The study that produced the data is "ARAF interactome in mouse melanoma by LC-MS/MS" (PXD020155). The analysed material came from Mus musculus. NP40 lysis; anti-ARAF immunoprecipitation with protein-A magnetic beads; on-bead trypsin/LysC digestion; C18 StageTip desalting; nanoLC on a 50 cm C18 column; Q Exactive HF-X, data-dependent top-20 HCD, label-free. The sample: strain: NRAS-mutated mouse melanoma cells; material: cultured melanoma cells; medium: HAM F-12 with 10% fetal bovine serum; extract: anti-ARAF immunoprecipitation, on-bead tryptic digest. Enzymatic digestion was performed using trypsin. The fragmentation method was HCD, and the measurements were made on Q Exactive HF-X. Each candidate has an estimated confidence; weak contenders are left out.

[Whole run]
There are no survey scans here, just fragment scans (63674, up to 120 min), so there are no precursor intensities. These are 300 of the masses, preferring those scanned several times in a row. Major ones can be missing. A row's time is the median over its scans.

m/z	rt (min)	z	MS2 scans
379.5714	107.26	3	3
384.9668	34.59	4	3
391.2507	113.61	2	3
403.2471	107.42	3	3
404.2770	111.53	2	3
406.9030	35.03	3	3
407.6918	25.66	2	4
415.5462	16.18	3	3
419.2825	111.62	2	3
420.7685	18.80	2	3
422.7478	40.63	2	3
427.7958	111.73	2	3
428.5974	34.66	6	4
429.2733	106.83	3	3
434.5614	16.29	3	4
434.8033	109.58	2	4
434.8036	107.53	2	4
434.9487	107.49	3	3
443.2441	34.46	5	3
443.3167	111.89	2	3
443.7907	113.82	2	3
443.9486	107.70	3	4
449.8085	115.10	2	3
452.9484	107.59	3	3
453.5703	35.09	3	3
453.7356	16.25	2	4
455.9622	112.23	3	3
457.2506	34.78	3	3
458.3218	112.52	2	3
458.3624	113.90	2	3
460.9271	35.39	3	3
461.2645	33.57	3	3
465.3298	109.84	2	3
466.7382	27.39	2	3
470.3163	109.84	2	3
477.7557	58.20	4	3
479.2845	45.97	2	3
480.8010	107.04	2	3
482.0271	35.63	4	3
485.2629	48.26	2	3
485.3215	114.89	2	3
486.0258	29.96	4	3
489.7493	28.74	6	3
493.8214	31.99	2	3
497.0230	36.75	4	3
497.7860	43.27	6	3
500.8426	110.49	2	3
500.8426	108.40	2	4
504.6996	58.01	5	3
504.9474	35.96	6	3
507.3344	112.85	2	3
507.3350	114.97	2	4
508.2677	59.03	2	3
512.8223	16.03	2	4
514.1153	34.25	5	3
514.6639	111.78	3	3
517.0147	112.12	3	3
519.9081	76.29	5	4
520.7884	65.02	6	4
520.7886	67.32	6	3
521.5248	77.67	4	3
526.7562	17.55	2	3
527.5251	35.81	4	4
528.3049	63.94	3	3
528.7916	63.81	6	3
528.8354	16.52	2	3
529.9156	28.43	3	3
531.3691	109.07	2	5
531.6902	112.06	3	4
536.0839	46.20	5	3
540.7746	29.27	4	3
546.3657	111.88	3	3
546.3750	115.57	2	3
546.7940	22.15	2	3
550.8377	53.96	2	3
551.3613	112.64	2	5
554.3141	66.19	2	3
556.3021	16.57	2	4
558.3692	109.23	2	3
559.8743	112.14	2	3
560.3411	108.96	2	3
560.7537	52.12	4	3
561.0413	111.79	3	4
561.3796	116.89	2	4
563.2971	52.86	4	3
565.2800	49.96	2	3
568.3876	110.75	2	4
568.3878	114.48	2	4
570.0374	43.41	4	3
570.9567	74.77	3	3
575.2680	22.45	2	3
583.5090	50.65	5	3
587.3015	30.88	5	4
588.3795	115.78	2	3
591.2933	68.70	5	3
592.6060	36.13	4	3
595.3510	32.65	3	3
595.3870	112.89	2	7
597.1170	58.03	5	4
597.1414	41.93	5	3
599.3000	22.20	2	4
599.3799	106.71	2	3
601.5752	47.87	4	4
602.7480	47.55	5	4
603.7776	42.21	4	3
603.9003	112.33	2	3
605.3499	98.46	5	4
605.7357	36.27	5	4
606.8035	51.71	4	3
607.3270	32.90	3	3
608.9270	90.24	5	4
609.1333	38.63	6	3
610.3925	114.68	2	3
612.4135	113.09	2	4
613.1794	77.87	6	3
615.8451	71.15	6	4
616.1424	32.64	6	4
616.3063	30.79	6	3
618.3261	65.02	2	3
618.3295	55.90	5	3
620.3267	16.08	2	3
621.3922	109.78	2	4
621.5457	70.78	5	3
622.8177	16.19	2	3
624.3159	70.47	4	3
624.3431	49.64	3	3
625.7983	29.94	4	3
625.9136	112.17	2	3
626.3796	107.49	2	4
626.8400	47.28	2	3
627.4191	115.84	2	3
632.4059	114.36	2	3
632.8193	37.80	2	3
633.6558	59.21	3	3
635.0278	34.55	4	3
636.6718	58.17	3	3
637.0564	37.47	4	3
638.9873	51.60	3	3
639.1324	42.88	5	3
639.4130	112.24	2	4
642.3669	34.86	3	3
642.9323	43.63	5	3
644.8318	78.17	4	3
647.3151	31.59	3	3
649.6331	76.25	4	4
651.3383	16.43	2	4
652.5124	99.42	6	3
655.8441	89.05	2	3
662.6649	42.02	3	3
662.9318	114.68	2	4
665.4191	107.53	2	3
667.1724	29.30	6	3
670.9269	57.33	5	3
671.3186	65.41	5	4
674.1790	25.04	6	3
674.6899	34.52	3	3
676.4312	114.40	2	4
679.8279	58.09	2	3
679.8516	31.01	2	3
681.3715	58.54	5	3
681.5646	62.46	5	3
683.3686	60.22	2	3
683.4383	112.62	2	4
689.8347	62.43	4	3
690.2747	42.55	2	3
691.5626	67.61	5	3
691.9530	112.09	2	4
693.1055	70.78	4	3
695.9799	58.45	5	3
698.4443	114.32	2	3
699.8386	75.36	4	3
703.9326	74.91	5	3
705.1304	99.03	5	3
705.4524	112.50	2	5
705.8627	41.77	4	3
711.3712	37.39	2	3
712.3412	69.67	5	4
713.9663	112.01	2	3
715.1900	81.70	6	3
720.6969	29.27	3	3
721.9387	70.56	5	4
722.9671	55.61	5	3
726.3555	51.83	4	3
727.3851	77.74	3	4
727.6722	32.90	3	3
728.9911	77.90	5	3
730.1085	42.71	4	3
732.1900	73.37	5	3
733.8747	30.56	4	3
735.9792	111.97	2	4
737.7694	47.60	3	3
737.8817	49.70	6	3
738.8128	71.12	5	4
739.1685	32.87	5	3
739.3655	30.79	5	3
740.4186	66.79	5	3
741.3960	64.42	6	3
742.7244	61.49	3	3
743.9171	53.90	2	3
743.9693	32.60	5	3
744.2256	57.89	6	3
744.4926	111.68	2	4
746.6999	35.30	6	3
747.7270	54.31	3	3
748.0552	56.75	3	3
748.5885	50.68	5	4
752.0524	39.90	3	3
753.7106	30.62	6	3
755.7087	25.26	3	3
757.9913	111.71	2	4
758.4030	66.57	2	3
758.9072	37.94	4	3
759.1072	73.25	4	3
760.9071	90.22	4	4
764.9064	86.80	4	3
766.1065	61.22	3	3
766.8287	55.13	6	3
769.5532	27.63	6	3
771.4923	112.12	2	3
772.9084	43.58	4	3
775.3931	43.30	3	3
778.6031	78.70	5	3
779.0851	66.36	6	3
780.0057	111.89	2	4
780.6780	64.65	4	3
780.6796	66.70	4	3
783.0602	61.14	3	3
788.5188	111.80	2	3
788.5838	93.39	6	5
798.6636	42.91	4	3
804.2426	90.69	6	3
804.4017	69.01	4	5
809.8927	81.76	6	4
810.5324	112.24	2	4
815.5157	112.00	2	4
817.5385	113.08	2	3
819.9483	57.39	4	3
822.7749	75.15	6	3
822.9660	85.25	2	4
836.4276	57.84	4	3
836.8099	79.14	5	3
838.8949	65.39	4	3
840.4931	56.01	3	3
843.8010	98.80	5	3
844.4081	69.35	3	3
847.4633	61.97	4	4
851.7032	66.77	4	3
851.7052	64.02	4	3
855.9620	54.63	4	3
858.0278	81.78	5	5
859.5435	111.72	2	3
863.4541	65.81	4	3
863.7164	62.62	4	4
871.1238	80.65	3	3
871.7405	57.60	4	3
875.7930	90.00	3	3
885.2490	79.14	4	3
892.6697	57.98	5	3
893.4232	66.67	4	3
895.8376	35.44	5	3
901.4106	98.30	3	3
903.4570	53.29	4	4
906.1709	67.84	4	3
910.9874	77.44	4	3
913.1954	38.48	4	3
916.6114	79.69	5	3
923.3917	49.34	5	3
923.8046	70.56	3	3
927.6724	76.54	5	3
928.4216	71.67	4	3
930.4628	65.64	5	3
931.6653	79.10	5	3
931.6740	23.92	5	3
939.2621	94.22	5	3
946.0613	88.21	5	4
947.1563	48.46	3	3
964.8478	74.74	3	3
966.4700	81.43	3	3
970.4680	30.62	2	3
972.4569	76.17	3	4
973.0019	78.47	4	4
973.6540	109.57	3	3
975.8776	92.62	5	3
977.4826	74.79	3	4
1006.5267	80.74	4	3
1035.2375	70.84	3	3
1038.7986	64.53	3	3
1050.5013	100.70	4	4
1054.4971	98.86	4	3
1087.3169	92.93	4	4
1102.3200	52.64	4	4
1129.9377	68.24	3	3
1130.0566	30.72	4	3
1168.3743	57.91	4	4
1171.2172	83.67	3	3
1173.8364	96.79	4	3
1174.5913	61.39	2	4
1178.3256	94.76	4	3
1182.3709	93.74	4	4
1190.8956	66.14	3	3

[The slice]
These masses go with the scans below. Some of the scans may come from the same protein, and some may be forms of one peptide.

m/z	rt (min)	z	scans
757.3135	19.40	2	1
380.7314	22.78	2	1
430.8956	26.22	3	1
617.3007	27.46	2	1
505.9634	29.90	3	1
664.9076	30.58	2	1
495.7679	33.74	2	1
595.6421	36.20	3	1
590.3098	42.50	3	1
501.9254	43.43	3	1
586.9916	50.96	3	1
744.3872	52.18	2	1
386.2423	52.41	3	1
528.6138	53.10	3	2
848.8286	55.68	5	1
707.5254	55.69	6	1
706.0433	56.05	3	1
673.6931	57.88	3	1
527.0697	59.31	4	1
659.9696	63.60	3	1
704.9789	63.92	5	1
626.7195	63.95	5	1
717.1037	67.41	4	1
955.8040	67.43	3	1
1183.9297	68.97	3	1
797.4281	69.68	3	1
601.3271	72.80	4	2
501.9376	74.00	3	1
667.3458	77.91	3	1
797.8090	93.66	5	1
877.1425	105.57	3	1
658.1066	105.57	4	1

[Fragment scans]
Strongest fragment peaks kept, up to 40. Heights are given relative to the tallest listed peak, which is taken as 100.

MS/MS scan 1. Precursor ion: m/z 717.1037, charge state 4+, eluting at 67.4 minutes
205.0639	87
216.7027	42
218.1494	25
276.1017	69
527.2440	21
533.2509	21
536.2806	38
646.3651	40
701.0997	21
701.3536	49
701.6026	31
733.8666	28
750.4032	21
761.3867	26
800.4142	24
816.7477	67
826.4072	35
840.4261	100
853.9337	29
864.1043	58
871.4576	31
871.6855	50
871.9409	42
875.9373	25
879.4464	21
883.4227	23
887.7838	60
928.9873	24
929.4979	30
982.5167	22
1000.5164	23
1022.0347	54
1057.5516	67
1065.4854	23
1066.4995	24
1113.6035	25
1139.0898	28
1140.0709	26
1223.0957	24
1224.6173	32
Annotation: 218.1494: y2, 928.9873: y16^2+, 1022.0347: y17^2+, 1057.5516: y18^2+, 1139.0898: y19^2+, 1224.6173: y21^2+, 816.7477: y21^3+, 840.4261: y22^3+, 864.1043: y23^3+, 887.7838: y24^3+, 205.0639: b2, 276.1017: b3, 883.4227: b24^3+, 701.0997: precursor-CH4SO^4+, 701.3536: precursor-CH4SO^4+ M+1, 701.6026: precursor-CH4SO^4+ M+2
Peptide call: GM(ox)AAAGNYAWVNRSSMTFLTRQAFAK (confidence 0.90)
Source protein: RNA-splicing ligase RtcB homolog (Rtcb, Q99LF4)

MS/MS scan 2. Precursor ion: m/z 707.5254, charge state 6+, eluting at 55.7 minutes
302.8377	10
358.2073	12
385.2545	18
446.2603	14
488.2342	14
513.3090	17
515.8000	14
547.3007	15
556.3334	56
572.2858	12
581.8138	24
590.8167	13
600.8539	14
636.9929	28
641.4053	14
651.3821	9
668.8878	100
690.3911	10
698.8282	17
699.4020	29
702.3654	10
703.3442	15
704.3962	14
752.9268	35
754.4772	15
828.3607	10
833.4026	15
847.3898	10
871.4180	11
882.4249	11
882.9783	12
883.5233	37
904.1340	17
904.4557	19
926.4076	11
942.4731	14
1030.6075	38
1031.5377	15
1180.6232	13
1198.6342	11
Annotation: 556.3334: y10^2+, 668.8878: y12^2+, 446.2603: y12^3+, 704.3962: y13^2+, 752.9268: y14^2+, 882.9783: y16^2+, 828.3607: b7, 926.4076: b16^2+
Peptide call: NQDHGLYYNDQHPGVLHEMVKPYPAPQPARTEVAVLR (confidence 0.60); alternatively other (confidence 0.40)
Source protein: Angiomotin-like protein 1 (Amotl1, Q9D4H4), if the peptide is right

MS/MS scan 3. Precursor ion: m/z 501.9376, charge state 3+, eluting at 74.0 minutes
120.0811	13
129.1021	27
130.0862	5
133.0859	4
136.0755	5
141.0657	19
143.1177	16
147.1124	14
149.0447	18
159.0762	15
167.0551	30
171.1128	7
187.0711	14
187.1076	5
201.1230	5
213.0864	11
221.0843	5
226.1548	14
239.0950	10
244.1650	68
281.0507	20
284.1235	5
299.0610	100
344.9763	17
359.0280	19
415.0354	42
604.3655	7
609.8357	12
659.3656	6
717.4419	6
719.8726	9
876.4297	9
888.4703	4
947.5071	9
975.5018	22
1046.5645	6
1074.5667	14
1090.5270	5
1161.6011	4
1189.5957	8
Annotation: 147.1124: y1, 244.1650: y2, 609.8357: y10^2+, 659.3656: y11^2+, 187.0711: b2, 129.1021: y1-H2O, 130.0862: y1-NH3, 226.1548: y2-H2O, 159.0762: a2, 120.0811: Imm-F
Peptide call: ADVSAWRDLFVPK (confidence 0.90)
Source protein: ATP-dependent RNA helicase DDX24 (Ddx24, Q9ESV0)

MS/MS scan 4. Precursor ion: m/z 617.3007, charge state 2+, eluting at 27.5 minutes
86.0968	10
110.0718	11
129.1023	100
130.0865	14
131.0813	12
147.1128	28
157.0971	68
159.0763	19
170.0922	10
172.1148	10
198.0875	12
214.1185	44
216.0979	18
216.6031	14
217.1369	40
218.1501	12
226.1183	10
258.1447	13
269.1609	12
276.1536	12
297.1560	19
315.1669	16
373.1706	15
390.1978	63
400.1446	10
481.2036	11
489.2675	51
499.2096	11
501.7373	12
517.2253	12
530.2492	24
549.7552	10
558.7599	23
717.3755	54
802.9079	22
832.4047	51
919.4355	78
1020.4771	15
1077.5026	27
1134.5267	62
Annotation: 147.1128: y1, 276.1536: y2, 390.1978: y3, 489.2675: y4, 717.3755: y6, 832.4047: y7, 919.4355: y8, 1020.4771: y9, 1077.5026: y10, 1134.5267: y11, 157.0971: b2, 214.1185: b3, 315.1669: b4, 517.2253: b6, 130.0865: y1-NH3, 258.1447: y2-H2O, 373.1706: y3-NH3, 501.7373: y9-H2O^2+, 530.2492: y10-H2O^2+, 558.7599: y11-H2O^2+, 297.1560: b4-H2O, 499.2096: b6-H2O, 129.1023: a2, 131.0813: int. GT-CO, 159.0763: int. GT, 198.0875: int. GGT-H2O, 216.0979: int. GGT
Peptide call: VGGTSDVEVNEK (confidence 0.99)
Source protein: 60 kDa heat shock protein, mitochondrial (Hspd1, P63038)

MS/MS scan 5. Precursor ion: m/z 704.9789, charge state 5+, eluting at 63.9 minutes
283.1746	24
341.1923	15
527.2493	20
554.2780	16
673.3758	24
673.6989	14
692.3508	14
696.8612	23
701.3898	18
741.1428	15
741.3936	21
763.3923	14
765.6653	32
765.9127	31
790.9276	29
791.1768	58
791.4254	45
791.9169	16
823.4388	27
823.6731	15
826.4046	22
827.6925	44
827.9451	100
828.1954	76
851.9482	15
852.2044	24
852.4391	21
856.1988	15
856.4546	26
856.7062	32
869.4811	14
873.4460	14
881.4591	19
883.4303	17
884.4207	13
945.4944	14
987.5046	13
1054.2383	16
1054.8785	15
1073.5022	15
Annotation: -
Peptide call: unknown

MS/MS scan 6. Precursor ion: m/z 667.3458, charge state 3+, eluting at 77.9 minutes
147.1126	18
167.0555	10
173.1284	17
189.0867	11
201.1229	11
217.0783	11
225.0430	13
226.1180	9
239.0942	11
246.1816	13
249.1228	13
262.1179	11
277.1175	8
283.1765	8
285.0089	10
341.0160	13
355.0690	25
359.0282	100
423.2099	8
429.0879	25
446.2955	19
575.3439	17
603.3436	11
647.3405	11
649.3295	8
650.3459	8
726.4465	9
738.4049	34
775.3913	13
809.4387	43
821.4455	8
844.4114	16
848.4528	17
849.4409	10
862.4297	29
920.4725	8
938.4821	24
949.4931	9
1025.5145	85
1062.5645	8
Annotation: 147.1126: y1, 246.1816: y2, 446.2955: y4, 575.3439: y5, 738.4049: y6, 809.4387: y7, 938.4821: y8, 1025.5145: y9, 277.1175: b2, 647.3405: b5, 775.3913: b6, 862.4297: b7, 920.4725: y8-H2O, 844.4114: b7-H2O, 423.2099: b7-NH3^2+, 249.1228: a2, 173.1284: int. SI-CO, 201.1229: int. SI
Peptide call: FEKELQSISEAYESLVK (confidence 0.99)
Source protein: Angiomotin-like protein 1 (Amotl1, Q9D4H4)

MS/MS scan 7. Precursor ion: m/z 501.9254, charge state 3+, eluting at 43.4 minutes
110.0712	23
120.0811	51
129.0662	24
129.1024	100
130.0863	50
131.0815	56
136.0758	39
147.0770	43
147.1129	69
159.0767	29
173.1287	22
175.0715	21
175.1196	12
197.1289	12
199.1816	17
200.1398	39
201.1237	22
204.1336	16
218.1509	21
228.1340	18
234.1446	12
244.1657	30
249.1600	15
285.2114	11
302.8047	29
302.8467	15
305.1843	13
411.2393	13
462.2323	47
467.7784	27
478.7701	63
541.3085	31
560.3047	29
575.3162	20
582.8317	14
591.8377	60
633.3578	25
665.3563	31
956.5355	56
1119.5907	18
Annotation: 147.1129: y1, 218.1509: y2, 411.2393: y7^2+, 467.7784: y8^2+, 541.3085: y9^2+, 591.8377: y10^2+, 665.3563: y11^2+, 175.0715: b2, 129.1024: y1-H2O, 130.0863: y1-NH3, 200.1398: y2-H2O, 201.1237: y2-NH3, 582.8317: y10-H2O^2+, 633.3578: y11-CH4SO^2+, 147.0770: a2, 120.0811: Imm-F
Peptide call: SSM(ox)TFLTRQAFAK (confidence 0.99)
Source protein: RNA-splicing ligase RtcB homolog (Rtcb, Q99LF4)

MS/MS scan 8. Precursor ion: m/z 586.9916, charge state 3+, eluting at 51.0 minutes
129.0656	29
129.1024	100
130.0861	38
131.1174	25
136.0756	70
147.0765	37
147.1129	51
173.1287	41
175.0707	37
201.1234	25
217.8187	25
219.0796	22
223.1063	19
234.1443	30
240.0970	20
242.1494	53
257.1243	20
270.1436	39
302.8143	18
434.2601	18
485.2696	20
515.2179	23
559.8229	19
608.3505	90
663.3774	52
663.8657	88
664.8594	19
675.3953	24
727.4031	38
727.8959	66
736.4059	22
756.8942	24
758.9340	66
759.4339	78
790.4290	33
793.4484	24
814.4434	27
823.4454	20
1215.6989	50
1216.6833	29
Annotation: 147.1129: y1, 234.1443: y2, 434.2601: y4, 675.3953: y7, 790.4290: y8, 559.8229: y11^2+, 1215.6989: y12, 608.3505: y12^2+, 736.4059: y14^2+, 175.0707: b2, 485.2696: b9^2+, 129.1024: y1-H2O, 130.0861: y1-NH3, 663.3774: y13-H2O^2+, 663.8657: y13-NH3^2+, 727.4031: y14-H2O^2+, 727.8959: y14-NH3^2+, 270.1436: b3-H2O, 147.0765: a2, 129.0656: int. GA, 173.1287: int. SL-CO, 201.1234: int. SL, 242.1494: int. LQ, 257.1243: int. QQ
Peptide call: SSLQQPSLKDGALSLSK (confidence 0.99)
Source protein: Nhs protein (Nhs, B7ZWM3)

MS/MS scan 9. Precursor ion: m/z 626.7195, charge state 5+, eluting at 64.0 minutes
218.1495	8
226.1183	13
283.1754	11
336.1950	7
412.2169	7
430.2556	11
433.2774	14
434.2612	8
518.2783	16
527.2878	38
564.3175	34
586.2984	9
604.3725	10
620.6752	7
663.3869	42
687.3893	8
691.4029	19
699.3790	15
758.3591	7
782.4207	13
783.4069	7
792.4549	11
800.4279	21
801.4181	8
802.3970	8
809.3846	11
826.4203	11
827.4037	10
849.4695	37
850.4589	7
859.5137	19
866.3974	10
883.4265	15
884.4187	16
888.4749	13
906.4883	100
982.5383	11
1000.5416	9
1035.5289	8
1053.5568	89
Annotation: -
Peptide call: unassigned

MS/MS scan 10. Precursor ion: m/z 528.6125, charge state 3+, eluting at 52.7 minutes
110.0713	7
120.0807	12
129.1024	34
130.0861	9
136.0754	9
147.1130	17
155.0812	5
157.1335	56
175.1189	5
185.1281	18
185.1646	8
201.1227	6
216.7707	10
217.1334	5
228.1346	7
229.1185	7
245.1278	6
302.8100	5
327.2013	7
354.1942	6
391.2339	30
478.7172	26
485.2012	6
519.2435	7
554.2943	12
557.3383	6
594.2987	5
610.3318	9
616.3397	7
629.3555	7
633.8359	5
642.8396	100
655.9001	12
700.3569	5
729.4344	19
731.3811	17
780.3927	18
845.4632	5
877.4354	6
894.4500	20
Annotation: 147.1130: y1, 391.2339: y3, 554.2943: y4, 780.3927: y6, 877.4354: y7, 642.8396: y11^2+, 700.3569: y12^2+, 185.1281: b2, 610.3318: b6, 354.1942: b7^2+, 129.1024: y1-H2O, 130.0861: y1-NH3, 633.8359: y11-H2O^2+, 157.1335: a2, 155.0812: int. GP, 201.1227: int. LD-CO, 217.1334: int. PF-CO, 229.1185: int. LD, 245.1278: int. PF, 120.0807: Imm-F, 136.0754: Imm-Y
Peptide call: ALDPRGPPPEYPFK (confidence 0.99)
Source protein: Angiomotin-like protein 1 (Amotl1, Q9D4H4)

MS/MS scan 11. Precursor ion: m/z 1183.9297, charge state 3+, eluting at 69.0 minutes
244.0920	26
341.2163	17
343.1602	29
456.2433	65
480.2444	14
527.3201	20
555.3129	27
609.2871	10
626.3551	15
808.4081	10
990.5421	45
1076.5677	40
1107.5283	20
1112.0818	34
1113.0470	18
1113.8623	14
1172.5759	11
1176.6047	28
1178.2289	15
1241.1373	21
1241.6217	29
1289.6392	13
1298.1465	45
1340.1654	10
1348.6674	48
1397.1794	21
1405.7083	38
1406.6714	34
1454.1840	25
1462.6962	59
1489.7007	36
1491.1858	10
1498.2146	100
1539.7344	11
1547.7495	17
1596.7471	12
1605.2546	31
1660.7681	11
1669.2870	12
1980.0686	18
Annotation: 480.2444: y4, 609.2871: y5, 808.4081: y7, 1980.0686: y19, 990.5421: y19^2+, 1076.5677: y21^2+, 1112.0818: y22^2+, 1176.6047: y23^2+, 1241.1373: y24^2+, 1298.1465: y25^2+, 1348.6674: y26^2+, 1405.7083: y27^2+, 1462.6962: y28^2+, 1498.2146: y29^2+, 1547.7495: y30^2+, 1605.2546: y31^2+, 1669.2870: y32^2+, 341.2163: b3, 456.2433: b4, 555.3129: b5, 626.3551: b6, 1289.6392: y25-NH3^2+, 1340.1654: y26-NH3^2+, 1397.1794: y27-NH3^2+, 1454.1840: y28-NH3^2+, 1489.7007: y29-NH3^2+, 1596.7471: y31-NH3^2+, 1660.7681: y32-NH3^2+, 527.3201: a5, 1178.2289: precursor-NH3^3+, 244.0920: int. QD, 343.1602: int. VQD
Peptide call: LVQDVANNTNEEAGDGTTTATVLARSIAKEGFEK (confidence 0.90)
Source protein: 60 kDa heat shock protein, mitochondrial (Hspd1, P63038)

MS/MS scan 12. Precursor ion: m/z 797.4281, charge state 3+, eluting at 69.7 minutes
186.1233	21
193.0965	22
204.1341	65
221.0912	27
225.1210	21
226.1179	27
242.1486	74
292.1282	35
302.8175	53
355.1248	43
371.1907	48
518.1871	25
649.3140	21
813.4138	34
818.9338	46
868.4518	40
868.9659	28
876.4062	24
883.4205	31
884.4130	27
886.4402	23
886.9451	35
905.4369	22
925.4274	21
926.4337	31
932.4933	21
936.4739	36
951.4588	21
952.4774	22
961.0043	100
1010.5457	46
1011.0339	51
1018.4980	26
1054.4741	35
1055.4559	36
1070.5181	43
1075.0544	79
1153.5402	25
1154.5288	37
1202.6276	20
Annotation: 818.9338: y15^2+, 932.4933: y17^2+, 961.0043: y18^2+, 1010.5457: y19^2+, 1075.0544: y20^2+, 242.1486: b2, 371.1907: b3, 225.1210: b2-NH3
Peptide call: LQEVGQVSVSLQRAVGDFQTTK (confidence 0.60); alternatively other (confidence 0.40)
Source protein: Integrin alpha-V (Itgav, P43406), if the peptide is right

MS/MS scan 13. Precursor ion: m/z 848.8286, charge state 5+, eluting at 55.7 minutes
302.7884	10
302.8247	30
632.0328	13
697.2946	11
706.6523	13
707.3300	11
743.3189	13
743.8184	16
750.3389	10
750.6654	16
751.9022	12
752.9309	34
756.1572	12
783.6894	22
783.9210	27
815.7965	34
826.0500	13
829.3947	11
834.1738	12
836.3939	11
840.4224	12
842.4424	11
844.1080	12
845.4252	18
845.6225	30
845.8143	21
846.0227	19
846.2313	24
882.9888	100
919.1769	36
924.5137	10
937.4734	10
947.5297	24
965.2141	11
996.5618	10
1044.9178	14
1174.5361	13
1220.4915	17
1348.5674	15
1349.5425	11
Annotation: 752.9309: y14^2+, 882.9888: y16^2+, 996.5618: y18^2+, 919.1769: y25^3+, 1220.4915: b10, 1348.5674: b11, 743.3189: b12^2+, 706.6523: b18^3+, 750.3389: b19^3+, 1174.5361: b20^2+, 826.0500: b21^3+, 845.4252: precursor-NH3^5+, 743.8184: b12^2+ M+1, 845.6225: precursor-NH3^5+ M+1
Peptide call: NQDHGLYYNDQHPGVLHEMVKPYPAPQPARTEVAVLR (confidence 0.60); alternatively other (confidence 0.40)
Source protein: Angiomotin-like protein 1 (Amotl1, Q9D4H4), if the peptide is right

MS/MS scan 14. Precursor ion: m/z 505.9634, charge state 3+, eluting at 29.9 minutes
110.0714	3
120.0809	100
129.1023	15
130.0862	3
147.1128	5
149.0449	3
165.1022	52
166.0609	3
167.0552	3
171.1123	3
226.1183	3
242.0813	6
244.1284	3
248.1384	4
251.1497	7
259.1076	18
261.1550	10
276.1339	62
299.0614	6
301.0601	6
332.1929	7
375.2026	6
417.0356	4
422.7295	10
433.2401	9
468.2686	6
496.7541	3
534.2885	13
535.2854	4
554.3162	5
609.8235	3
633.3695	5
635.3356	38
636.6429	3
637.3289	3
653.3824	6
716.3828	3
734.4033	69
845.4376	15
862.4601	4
Annotation: 147.1128: y1, 554.3162: y4, 653.3824: y5, 633.3695: y11^2+, 468.2686: y12^3+, 251.1497: b2, 129.1023: y1-H2O, 130.0862: y1-NH3, 110.0714: Imm-H
Peptide call: LHAVVETLVNHRK (confidence 0.90)
Source protein: Sorting nexin-1 (Snx1, Q9WV80)

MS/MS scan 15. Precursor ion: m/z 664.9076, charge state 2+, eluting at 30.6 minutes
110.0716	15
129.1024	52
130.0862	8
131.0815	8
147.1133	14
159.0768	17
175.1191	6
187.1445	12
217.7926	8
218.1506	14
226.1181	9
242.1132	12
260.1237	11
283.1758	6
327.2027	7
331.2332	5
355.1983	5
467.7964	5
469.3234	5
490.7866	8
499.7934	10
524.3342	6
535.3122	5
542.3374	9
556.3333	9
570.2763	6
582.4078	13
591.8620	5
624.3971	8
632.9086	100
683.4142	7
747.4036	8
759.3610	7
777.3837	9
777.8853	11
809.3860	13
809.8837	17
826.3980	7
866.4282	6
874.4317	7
Annotation: 147.1133: y1, 218.1506: y2, 331.2332: y3, 747.4036: y7, 469.3234: b4, 582.4078: b5, 499.7934: b9^2+, 556.3333: b10^2+, 591.8620: b11^2+, 129.1024: y1-H2O, 130.0862: y1-NH3, 542.3374: y10-H2O^2+, 490.7866: b9-H2O^2+, 632.9086: precursor-CH4SO^2+
Peptide call: RALKIPAM(ox)TIAK (confidence 0.90)
Source protein: 60 kDa heat shock protein, mitochondrial (Hspd1, P63038)

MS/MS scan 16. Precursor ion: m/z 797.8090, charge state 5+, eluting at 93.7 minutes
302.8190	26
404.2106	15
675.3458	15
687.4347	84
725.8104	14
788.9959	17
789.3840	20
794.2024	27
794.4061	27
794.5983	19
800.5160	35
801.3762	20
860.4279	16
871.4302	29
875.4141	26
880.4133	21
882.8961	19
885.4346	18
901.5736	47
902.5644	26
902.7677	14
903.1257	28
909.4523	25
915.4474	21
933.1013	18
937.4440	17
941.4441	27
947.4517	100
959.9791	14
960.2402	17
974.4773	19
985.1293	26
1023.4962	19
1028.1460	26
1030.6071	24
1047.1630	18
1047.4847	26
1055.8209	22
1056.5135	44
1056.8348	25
Annotation: -
Peptide call: unknown

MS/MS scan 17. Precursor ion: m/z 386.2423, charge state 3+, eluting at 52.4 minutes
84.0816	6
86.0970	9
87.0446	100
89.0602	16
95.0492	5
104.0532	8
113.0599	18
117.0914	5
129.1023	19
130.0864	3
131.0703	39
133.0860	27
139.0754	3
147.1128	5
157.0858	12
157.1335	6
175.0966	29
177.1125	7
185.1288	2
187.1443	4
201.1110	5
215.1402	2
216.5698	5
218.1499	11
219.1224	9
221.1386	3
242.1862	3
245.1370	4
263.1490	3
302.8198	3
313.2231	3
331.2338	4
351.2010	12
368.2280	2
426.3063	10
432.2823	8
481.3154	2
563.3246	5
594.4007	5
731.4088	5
Compared with scan 15, this peptide measures about 172.10 Da lighter. The peaks in common include scan 15's y1, y2 and y3.
Annotation: 147.1128: y1, 218.1499: y2, 331.2338: y3, 432.2823: y4, 563.3246: y5, 731.4088: y7, 185.1288: b2, 313.2231: b3, 426.3063: b4, 594.4007: b6, 129.1023: y1-H2O, 130.0864: y1-NH3, 157.1335: a2, 84.0816: Imm-K-NH3, 86.0970: Imm-L/I, 104.0532: Imm-M
Peptide call: ALKIPAMTIAK (confidence 0.99)
Source protein: 60 kDa heat shock protein, mitochondrial (Hspd1, P63038)

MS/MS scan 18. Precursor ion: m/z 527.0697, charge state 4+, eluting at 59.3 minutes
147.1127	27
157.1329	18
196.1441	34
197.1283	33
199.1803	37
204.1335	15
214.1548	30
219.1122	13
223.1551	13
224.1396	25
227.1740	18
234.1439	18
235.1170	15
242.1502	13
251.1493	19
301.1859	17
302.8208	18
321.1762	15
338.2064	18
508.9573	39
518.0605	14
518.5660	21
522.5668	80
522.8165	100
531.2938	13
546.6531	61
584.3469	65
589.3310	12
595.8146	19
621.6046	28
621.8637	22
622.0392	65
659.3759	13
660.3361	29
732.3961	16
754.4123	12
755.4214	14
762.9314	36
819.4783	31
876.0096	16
Annotation: 147.1127: y1, 234.1439: y2, 321.1762: y3, 762.9314: y14^2+, 508.9573: y14^3+, 819.4783: y15^2+, 546.6531: y15^3+, 876.0096: y16^2+, 584.3469: y16^3+, 622.0392: y17^3+, 242.1502: b2, 754.4123: y14-NH3^2+, 224.1396: b2-H2O, 338.2064: b3-NH3, 214.1548: a2, 522.5668: precursor-H2O^4+, 522.8165: precursor-NH3^4+, 199.1803: int. LL-CO, 223.1551: int. LH-CO, 227.1740: int. LL, 251.1493: int. LH
Peptide call: QLLLIAGLTRERGLLHSSK (confidence 0.90)
Source protein: Cell division cycle protein 23 homolog (Cdc23, Q8BGZ4)

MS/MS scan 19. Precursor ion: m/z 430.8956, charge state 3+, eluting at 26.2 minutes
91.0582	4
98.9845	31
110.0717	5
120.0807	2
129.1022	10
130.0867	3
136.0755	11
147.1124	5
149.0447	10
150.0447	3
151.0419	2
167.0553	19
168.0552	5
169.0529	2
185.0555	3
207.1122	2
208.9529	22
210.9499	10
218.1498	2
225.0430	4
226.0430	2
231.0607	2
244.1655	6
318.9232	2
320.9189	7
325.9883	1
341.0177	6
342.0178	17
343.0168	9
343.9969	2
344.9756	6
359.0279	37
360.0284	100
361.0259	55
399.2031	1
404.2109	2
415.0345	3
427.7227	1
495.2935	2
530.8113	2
Annotation: 147.1124: y1, 495.2935: y9^2+, 530.8113: y10^2+, 231.0607: b2, 129.1022: y1-H2O, 130.0867: y1-NH3
Peptide call: DDAMLLKGKGDK (confidence 0.90)
Source protein: 60 kDa heat shock protein, mitochondrial (Hspd1, P63038)

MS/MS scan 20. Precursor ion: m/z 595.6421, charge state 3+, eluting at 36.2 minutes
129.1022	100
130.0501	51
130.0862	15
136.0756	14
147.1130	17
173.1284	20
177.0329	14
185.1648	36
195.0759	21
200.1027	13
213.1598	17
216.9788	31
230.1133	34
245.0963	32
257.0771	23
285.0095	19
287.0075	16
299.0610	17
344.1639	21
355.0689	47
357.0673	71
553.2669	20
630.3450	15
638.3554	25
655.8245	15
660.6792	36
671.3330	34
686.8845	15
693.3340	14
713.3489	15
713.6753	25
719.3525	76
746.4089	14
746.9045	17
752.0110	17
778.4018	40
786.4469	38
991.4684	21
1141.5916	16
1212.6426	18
Annotation: 147.1130: y1, 638.3554: y5, 1141.5916: y10, 1212.6426: y11, 778.4018: y14^2+, 230.1133: b2, 129.1022: y1-H2O, 130.0862: y1-NH3, 746.4089: y14-CH4SO^2+, 136.0756: Imm-Y, 746.9045: y14-CH4SO^2+ M+1
Peptide call: TQPM(ox)VATTTTVAEKYK (confidence 0.90)
Source protein: Methyl-CpG-binding protein 2 (Mecp2, Q9Z2D6)

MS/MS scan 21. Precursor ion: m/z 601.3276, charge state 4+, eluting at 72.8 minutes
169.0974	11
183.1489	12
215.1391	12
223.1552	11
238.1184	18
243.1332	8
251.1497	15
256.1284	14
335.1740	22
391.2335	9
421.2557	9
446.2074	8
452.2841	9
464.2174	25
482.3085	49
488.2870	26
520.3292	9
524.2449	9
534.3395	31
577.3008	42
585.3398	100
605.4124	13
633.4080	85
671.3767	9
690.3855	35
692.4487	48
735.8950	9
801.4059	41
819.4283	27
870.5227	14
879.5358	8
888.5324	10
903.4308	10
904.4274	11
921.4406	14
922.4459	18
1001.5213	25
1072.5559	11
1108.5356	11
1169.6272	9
Annotation: 335.1740: y3, 464.2174: y4, 577.3008: y5, 690.3855: y6, 819.4283: y7, 671.3767: b13^2+, 735.8950: b14^2+, 446.2074: y4-H2O, 452.2841: b5-H2O
Peptide call: GVITVKDGKTLNDELEIIEGMK (confidence 0.90)
Source protein: 60 kDa heat shock protein, mitochondrial (Hspd1, P63038)
Looks chimeric with: HIIGLVPASISEPPPFK, 3+, precursor 601.34. Ions: 251.1497: b2, 391.2335: y3, 421.2557: b4, 488.2870: y4, 534.3395: b5, 585.3398: y5, 633.4080: b6, 888.5324: b9, 1169.6272: y11

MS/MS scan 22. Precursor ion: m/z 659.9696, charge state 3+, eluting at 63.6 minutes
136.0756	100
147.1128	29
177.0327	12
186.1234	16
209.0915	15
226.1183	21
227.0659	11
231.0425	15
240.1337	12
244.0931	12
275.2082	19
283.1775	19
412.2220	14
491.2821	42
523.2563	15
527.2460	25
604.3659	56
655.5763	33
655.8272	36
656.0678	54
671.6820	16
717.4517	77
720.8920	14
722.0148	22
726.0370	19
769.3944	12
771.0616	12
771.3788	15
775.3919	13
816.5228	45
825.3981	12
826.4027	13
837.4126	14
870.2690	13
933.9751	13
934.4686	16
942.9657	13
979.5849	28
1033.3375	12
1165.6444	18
Annotation: 147.1128: y1, 275.2082: y2, 491.2821: y4, 604.3659: y5, 717.4517: y6, 816.5228: y7, 979.5849: y8, 1165.6444: y10, 720.8920: y12^2+, 244.0931: int. QD, 136.0756: Imm-Y
Peptide call: C(gsh)EFQDAYVLLSEKK (confidence 0.90)
Source protein: 60 kDa heat shock protein, mitochondrial (Hspd1, P63038)

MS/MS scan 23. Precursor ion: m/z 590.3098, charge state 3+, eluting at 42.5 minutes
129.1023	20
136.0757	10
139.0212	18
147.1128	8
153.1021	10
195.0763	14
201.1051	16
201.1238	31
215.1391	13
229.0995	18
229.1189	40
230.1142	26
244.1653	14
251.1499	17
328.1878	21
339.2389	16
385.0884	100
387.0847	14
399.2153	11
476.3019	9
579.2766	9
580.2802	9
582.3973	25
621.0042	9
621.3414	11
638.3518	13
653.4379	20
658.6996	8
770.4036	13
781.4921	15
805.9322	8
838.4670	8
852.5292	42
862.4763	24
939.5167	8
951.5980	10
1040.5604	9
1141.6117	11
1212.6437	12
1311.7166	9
Relative to scan 20, this peptide measures about 16.00 Da lighter. The peaks in common include that scan's b2, y1, y5, y10 and y11. Moved by the same mass, divided by the ion's charge: scan 20's y14^2+ to 770.4036.
Annotation: 147.1128: y1, 638.3518: y5, 838.4670: y7, 939.5167: y8, 1040.5604: y9, 1141.6117: y10, 1212.6437: y11, 1311.7166: y12, 770.4036: y14^2+, 230.1142: b2, 129.1023: y1-H2O, 136.0757: Imm-Y
Peptide call: TQPMVATTTTVAEKYK (confidence 0.99)
Source protein: Methyl-CpG-binding protein 2 (Mecp2, Q9Z2D6)
Looks chimeric with: DLVAQAPLKPK, 2+, precursor 590.36. Ions: 229.1189: b2, 244.1653: y2, 328.1878: b3, 582.3973: y5, 653.4379: y6, 781.4921: y7, 852.5292: y8, 951.5980: y9

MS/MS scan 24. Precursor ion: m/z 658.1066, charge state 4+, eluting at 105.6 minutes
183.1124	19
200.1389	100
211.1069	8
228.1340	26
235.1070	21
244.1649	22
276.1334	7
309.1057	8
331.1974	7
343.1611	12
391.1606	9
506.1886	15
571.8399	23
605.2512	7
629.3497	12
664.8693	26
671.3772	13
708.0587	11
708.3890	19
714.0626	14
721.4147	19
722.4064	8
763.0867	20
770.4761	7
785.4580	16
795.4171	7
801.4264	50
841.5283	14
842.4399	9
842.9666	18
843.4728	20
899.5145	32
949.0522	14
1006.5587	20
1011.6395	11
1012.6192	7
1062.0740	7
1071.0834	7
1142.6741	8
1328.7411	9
Annotation: 244.1649: y2, 331.1974: y3, 770.4761: y7, 841.5283: y8, 1011.6395: y10, 1142.6741: y11, 571.8399: y11^2+, 629.3497: y12^2+, 1328.7411: y13, 664.8693: y13^2+, 721.4147: y14^2+, 785.4580: y15^2+, 842.9666: y16^2+, 899.5145: y17^2+, 949.0522: y18^2+, 1006.5587: y19^2+, 671.3772: y19^3+, 714.0626: y20^3+, 763.0867: y21^3+, 801.4264: y22^3+, 228.1340: b2, 343.1611: b3, 1062.0740: y20-NH3^2+, 211.1069: b2-NH3, 200.1389: a2, 276.1334: int. FQ, 391.1606: int. DFQ, 506.1886: int. DFQD, 843.4728: y16^2+ M+1
Peptide call: NLDFQDVLDKLADMGIAIRVASPK (confidence 0.99)
Source protein: RNA-splicing ligase RtcB homolog (Rtcb, Q99LF4)

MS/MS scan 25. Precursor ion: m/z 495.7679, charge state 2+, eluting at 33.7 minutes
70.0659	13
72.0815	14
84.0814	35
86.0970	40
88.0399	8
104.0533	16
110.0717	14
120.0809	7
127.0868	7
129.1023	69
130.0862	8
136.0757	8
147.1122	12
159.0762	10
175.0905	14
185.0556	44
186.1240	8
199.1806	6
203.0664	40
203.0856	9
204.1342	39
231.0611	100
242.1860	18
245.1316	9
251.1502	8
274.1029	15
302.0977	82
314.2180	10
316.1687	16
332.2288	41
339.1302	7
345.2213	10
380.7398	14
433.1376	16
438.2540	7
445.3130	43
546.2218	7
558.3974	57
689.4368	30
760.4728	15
Compared with scan 19, the neutral mass is about 300.14 Da lighter. Shared peaks include scan 19's b2 and y1. Shifted by that mass, divided by the ion's charge: that scan's y9^2+ to 345.2213 (y6^2+ here), y10^2+ to 380.7398 (y7^2+ here).
Annotation: 147.1122: y1, 204.1342: y2, 332.2288: y3, 445.3130: y4, 558.3974: y5, 689.4368: y6, 345.2213: y6^2+, 760.4728: y7, 380.7398: y7^2+, 438.2540: y8^2+, 231.0611: b2, 302.0977: b3, 433.1376: b4, 546.2218: b5, 129.1023: y1-H2O, 130.0862: y1-NH3, 186.1240: y2-H2O, 314.2180: y3-H2O, 88.0399: a1, 203.0664: a2, 274.1029: a3, 175.0905: int. AM-CO, 203.0856: int. AM, 242.1860: int. LK, 245.1316: int. ML, 316.1687: int. AML, 84.0814: Imm-K-NH3, 86.0970: Imm-L/I, 104.0533: Imm-M
Peptide call: DDAMLLKGK (confidence 0.99)
Source protein: 60 kDa heat shock protein, mitochondrial (Hspd1, P63038)

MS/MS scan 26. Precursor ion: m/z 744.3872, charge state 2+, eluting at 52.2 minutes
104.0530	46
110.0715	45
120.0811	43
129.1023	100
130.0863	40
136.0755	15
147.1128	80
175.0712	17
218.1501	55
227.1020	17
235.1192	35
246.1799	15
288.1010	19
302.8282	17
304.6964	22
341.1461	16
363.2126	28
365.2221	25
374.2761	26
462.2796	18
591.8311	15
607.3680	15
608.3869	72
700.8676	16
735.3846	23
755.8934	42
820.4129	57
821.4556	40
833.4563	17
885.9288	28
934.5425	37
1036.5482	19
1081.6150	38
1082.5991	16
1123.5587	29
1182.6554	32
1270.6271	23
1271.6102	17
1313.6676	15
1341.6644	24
Compared with scan 7, this peptide measures about 15.99 Da lighter. Shared peaks include scan 7's b2, y1, y2 and y10^2+.
Annotation: 147.1128: y1, 218.1501: y2, 365.2221: y3, 821.4556: y7, 934.5425: y8, 1081.6150: y9, 1182.6554: y10, 591.8311: y10^2+, 700.8676: y12^2+, 175.0712: b2, 1123.5587: b10, 1270.6271: b11, 1341.6644: b12, 129.1023: y1-H2O, 130.0863: y1-NH3, 288.1010: b3-H2O, 1313.6676: a12, 735.3846: precursor-H2O^2+, 104.0530: Imm-M, 120.0811: Imm-F
Peptide call: SSMTFLTRQAFAK (confidence 0.99)
Source protein: RNA-splicing ligase RtcB homolog (Rtcb, Q99LF4)

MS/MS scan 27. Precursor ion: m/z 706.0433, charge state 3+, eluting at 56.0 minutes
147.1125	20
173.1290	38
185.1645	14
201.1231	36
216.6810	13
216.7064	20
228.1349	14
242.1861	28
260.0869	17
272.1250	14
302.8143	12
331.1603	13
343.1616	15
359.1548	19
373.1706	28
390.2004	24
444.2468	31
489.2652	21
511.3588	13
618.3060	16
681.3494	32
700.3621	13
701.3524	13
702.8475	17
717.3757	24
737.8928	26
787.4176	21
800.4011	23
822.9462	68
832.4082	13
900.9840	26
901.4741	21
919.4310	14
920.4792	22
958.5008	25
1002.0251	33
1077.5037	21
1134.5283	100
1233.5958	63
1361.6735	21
Compared with scan 4, the neutral mass is about 882.52 Da heavier. The peaks in common include that scan's y1, y3, y4, y6, y7, y8, y10 and y11.
Annotation: 147.1125: y1, 390.2004: y3, 489.2652: y4, 618.3060: y5, 717.3757: y6, 832.4082: y7, 919.4310: y8, 1077.5037: y10, 1134.5283: y11, 1233.5958: y12, 1361.6735: y13, 681.3494: y13^2+, 737.8928: y14^2+, 787.4176: y15^2+, 822.9462: y16^2+, 900.9840: y18^2+, 958.5008: y19^2+, 1002.0251: y20^2+, 201.1231: b2, 373.1706: b4, 700.3621: b15^2+, 173.1290: a2, 228.1349: int. GVA, 242.1861: int. LK, 260.0869: int. SDG, 272.1250: int. DGV, 343.1616: int. EVN, 359.1548: int. SDGV
Peptide call: LSDGVAVLKVGGTSDVEVNEK (confidence 0.99)
Source protein: 60 kDa heat shock protein, mitochondrial (Hspd1, P63038)

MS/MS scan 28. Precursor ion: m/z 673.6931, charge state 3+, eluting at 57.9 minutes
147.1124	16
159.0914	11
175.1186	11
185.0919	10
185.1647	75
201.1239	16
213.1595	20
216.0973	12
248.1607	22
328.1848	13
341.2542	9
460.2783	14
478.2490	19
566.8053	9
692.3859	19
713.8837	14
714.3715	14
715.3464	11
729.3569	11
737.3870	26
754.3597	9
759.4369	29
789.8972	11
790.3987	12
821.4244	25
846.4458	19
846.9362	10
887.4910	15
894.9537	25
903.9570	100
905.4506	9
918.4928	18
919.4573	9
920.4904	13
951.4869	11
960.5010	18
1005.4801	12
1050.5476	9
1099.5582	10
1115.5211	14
Annotation: 147.1124: y1, 248.1607: y2, 478.2490: y4, 692.3859: y6, 821.4244: y7, 920.4904: y8, 789.8972: y14^2+, 846.4458: y15^2+, 903.9570: y16^2+, 960.5010: y17^2+, 213.1595: b2, 328.1848: b3, 1099.5582: b10, 894.9537: y16-H2O^2+, 951.4869: y17-H2O^2+, 185.1647: a2, 201.1239: int. TV, 790.3987: y14^2+ M+1
Peptide call: VIDLTRNEGTVETLTETK (confidence 0.99)
Source protein: ATP-dependent RNA helicase DDX24 (Ddx24, Q9ESV0)

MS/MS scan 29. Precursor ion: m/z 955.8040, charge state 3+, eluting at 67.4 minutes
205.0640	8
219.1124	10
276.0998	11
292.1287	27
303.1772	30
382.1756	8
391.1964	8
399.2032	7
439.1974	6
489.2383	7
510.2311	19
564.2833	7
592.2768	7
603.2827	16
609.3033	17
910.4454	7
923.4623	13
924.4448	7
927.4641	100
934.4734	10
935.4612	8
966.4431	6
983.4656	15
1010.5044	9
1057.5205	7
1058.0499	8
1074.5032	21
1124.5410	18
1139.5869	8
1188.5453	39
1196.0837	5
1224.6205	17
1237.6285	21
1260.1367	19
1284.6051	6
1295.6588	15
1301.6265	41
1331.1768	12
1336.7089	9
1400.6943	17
Same neutral mass as scan 1, at another charge and at about the same time. The peaks in common include scan 1's b2, b3 and y21^2+.
Annotation: 1224.6205: y21^2+, 1260.1367: y22^2+, 1295.6588: y23^2+, 1331.1768: y24^2+, 205.0640: b2, 276.0998: b3, 966.4431: b18^2+, 934.4734: precursor-CH4SO^3+
Peptide call: GM(ox)AAAGNYAWVNRSSMTFLTRQAFAK (confidence 0.60); alternatively other (confidence 0.40)
Source protein: RNA-splicing ligase RtcB homolog (Rtcb, Q99LF4), if the peptide is right

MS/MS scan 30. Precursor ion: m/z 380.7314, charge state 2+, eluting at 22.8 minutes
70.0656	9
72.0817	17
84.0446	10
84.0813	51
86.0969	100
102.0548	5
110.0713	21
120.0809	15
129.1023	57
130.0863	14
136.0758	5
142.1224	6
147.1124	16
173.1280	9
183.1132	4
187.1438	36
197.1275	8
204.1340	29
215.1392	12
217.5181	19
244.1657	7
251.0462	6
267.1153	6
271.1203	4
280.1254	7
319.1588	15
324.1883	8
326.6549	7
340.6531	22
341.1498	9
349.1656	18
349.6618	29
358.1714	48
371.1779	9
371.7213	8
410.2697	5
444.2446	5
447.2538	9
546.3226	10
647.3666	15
Annotation: 147.1124: y1, 204.1340: y2, 319.1588: y3, 447.2538: y4, 546.3226: y5, 647.3666: y6, 324.1883: y6^2+, 215.1392: b2, 129.1023: y1-H2O, 130.0863: y1-NH3, 197.1275: b2-H2O, 187.1438: a2, 371.7213: precursor-H2O^2+, 444.2446: int. TVKD, 72.0817: Imm-V, 84.0813: Imm-K-NH3, 86.0969: Imm-L/I
Peptide call: ITVKDGK (confidence 0.99)
Source protein: 60 kDa heat shock protein, mitochondrial (Hspd1, P63038)

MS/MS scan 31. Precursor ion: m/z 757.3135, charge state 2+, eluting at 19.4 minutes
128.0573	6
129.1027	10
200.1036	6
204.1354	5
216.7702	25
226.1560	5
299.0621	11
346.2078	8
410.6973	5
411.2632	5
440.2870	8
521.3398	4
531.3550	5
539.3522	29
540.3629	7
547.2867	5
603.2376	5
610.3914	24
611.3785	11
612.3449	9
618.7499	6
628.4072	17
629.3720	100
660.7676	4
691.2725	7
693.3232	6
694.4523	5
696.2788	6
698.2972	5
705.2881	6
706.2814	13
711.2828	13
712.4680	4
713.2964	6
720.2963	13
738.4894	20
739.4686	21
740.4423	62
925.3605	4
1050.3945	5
Annotation: -
Peptide call: unidentified

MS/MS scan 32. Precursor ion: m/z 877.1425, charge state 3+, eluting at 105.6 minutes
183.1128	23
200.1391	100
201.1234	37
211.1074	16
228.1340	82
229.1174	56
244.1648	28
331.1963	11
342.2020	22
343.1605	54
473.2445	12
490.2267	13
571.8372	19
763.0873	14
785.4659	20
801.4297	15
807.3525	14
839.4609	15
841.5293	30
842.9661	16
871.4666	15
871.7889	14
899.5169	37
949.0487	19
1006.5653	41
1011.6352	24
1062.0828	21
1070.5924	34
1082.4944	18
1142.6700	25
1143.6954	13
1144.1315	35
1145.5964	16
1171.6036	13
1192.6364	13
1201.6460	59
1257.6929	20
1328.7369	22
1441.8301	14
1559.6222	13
The same neutral mass as scan 24, in a different charge state and at about the same time. The peaks in common include scan 24's y13, y15^2+, y16^2+, y17^2+, y18^2+, y19^2+, y21^3+ and y22^3+.
Annotation: 244.1648: y2, 331.1963: y3, 841.5293: y8, 1011.6352: y10, 1142.6700: y11, 571.8372: y11^2+, 1257.6929: y12, 1328.7369: y13, 1441.8301: y14, 785.4659: y15^2+, 842.9661: y16^2+, 899.5169: y17^2+, 949.0487: y18^2+, 1006.5653: y19^2+, 1070.5924: y20^2+, 1144.1315: y21^2+, 763.0873: y21^3+, 1201.6460: y22^2+, 801.4297: y22^3+, 228.1340: b2, 343.1605: b3, 490.2267: b4, 1062.0828: y20-NH3^2+, 1192.6364: y22-H2O^2+, 211.1074: b2-NH3, 200.1391: a2, 871.4666: precursor-NH3^3+, 201.1234: int. LD-CO, 229.1174: int. LD
Peptide call: NLDFQDVLDKLADMGIAIRVASPK (confidence 0.99)
Source protein: RNA-splicing ligase RtcB homolog (Rtcb, Q99LF4)

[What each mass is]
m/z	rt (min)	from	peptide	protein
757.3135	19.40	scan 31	not assigned	-
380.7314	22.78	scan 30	ITVKDGK	Hspd1
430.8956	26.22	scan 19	DDAMLLKGKGDK	Hspd1
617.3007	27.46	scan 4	VGGTSDVEVNEK	Hspd1
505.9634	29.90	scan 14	LHAVVETLVNHRK	Snx1
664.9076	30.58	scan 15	RALKIPAM(ox)TIAK	Hspd1
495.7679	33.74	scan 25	DDAMLLKGK	Hspd1
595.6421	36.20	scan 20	TQPM(ox)VATTTTVAEKYK	Mecp2
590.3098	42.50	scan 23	TQPMVATTTTVAEKYK	Mecp2
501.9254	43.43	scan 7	SSM(ox)TFLTRQAFAK	Rtcb
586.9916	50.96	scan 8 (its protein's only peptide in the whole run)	SSLQQPSLKDGALSLSK	Nhs (rests on one peptide)
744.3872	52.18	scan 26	SSMTFLTRQAFAK	Rtcb
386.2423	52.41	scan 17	ALKIPAMTIAK	Hspd1
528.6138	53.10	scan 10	ALDPRGPPPEYPFK	Amotl1
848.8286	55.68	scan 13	NQDHGLYYNDQHPGVLHEMVKPYPAPQPARTEVAVLR (uncertain)	Amotl1, if the peptide is right
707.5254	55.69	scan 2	NQDHGLYYNDQHPGVLHEMVKPYPAPQPARTEVAVLR (uncertain)	Amotl1, if the peptide is right
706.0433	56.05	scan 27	LSDGVAVLKVGGTSDVEVNEK	Hspd1
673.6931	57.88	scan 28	VIDLTRNEGTVETLTETK	Ddx24
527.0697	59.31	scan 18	QLLLIAGLTRERGLLHSSK	Cdc23
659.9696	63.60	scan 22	C(gsh)EFQDAYVLLSEKK	Hspd1
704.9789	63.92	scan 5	not assigned	-
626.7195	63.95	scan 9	not assigned	-
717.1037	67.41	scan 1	GM(ox)AAAGNYAWVNRSSMTFLTRQAFAK	Rtcb
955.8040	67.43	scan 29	GM(ox)AAAGNYAWVNRSSMTFLTRQAFAK (uncertain)	Rtcb, if the peptide is right
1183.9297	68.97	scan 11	LVQDVANNTNEEAGDGTTTATVLARSIAKEGFEK	Hspd1
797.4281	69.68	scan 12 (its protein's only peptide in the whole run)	LQEVGQVSVSLQRAVGDFQTTK (uncertain)	Itgav, if the peptide is right (rests on one peptide)
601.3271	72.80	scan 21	GVITVKDGKTLNDELEIIEGMK	Hspd1
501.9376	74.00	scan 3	ADVSAWRDLFVPK	Ddx24
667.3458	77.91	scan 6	FEKELQSISEAYESLVK	Amotl1
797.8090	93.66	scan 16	not assigned	-
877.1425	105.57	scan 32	NLDFQDVLDKLADMGIAIRVASPK	Rtcb
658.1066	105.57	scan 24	NLDFQDVLDKLADMGIAIRVASPK	Rtcb

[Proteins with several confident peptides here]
- Scans 1, 7, 24, 26 and 32: 3 peptides of RNA-splicing ligase RtcB homolog (Rtcb, Q99LF4). These scans cover residues 309-334 and 442-465 of its 505 residues. Scan 29 may belong here too.
- Scans 3 and 28: 2 peptides of ATP-dependent RNA helicase DDX24 (Ddx24, Q9ESV0). These scans cover residues 190-202 and 550-567 of its 857 residues.
- Scans 4, 11, 15, 17, 19, 21, 22, 25, 27 and 30: 10 peptides of 60 kDa heat shock protein, mitochondrial (Hspd1, P63038). These scans cover residues 97-130, 197-218, 237-250, 353-364, 397-417 and 470-481 of its 573 residues.
- Scans 6 and 10: 2 peptides of Angiomotin-like protein 1 (Amotl1, Q9D4H4). These scans cover residues 315-328 and 483-499 of its 968 residues. Scans 2 and 13 may belong here too.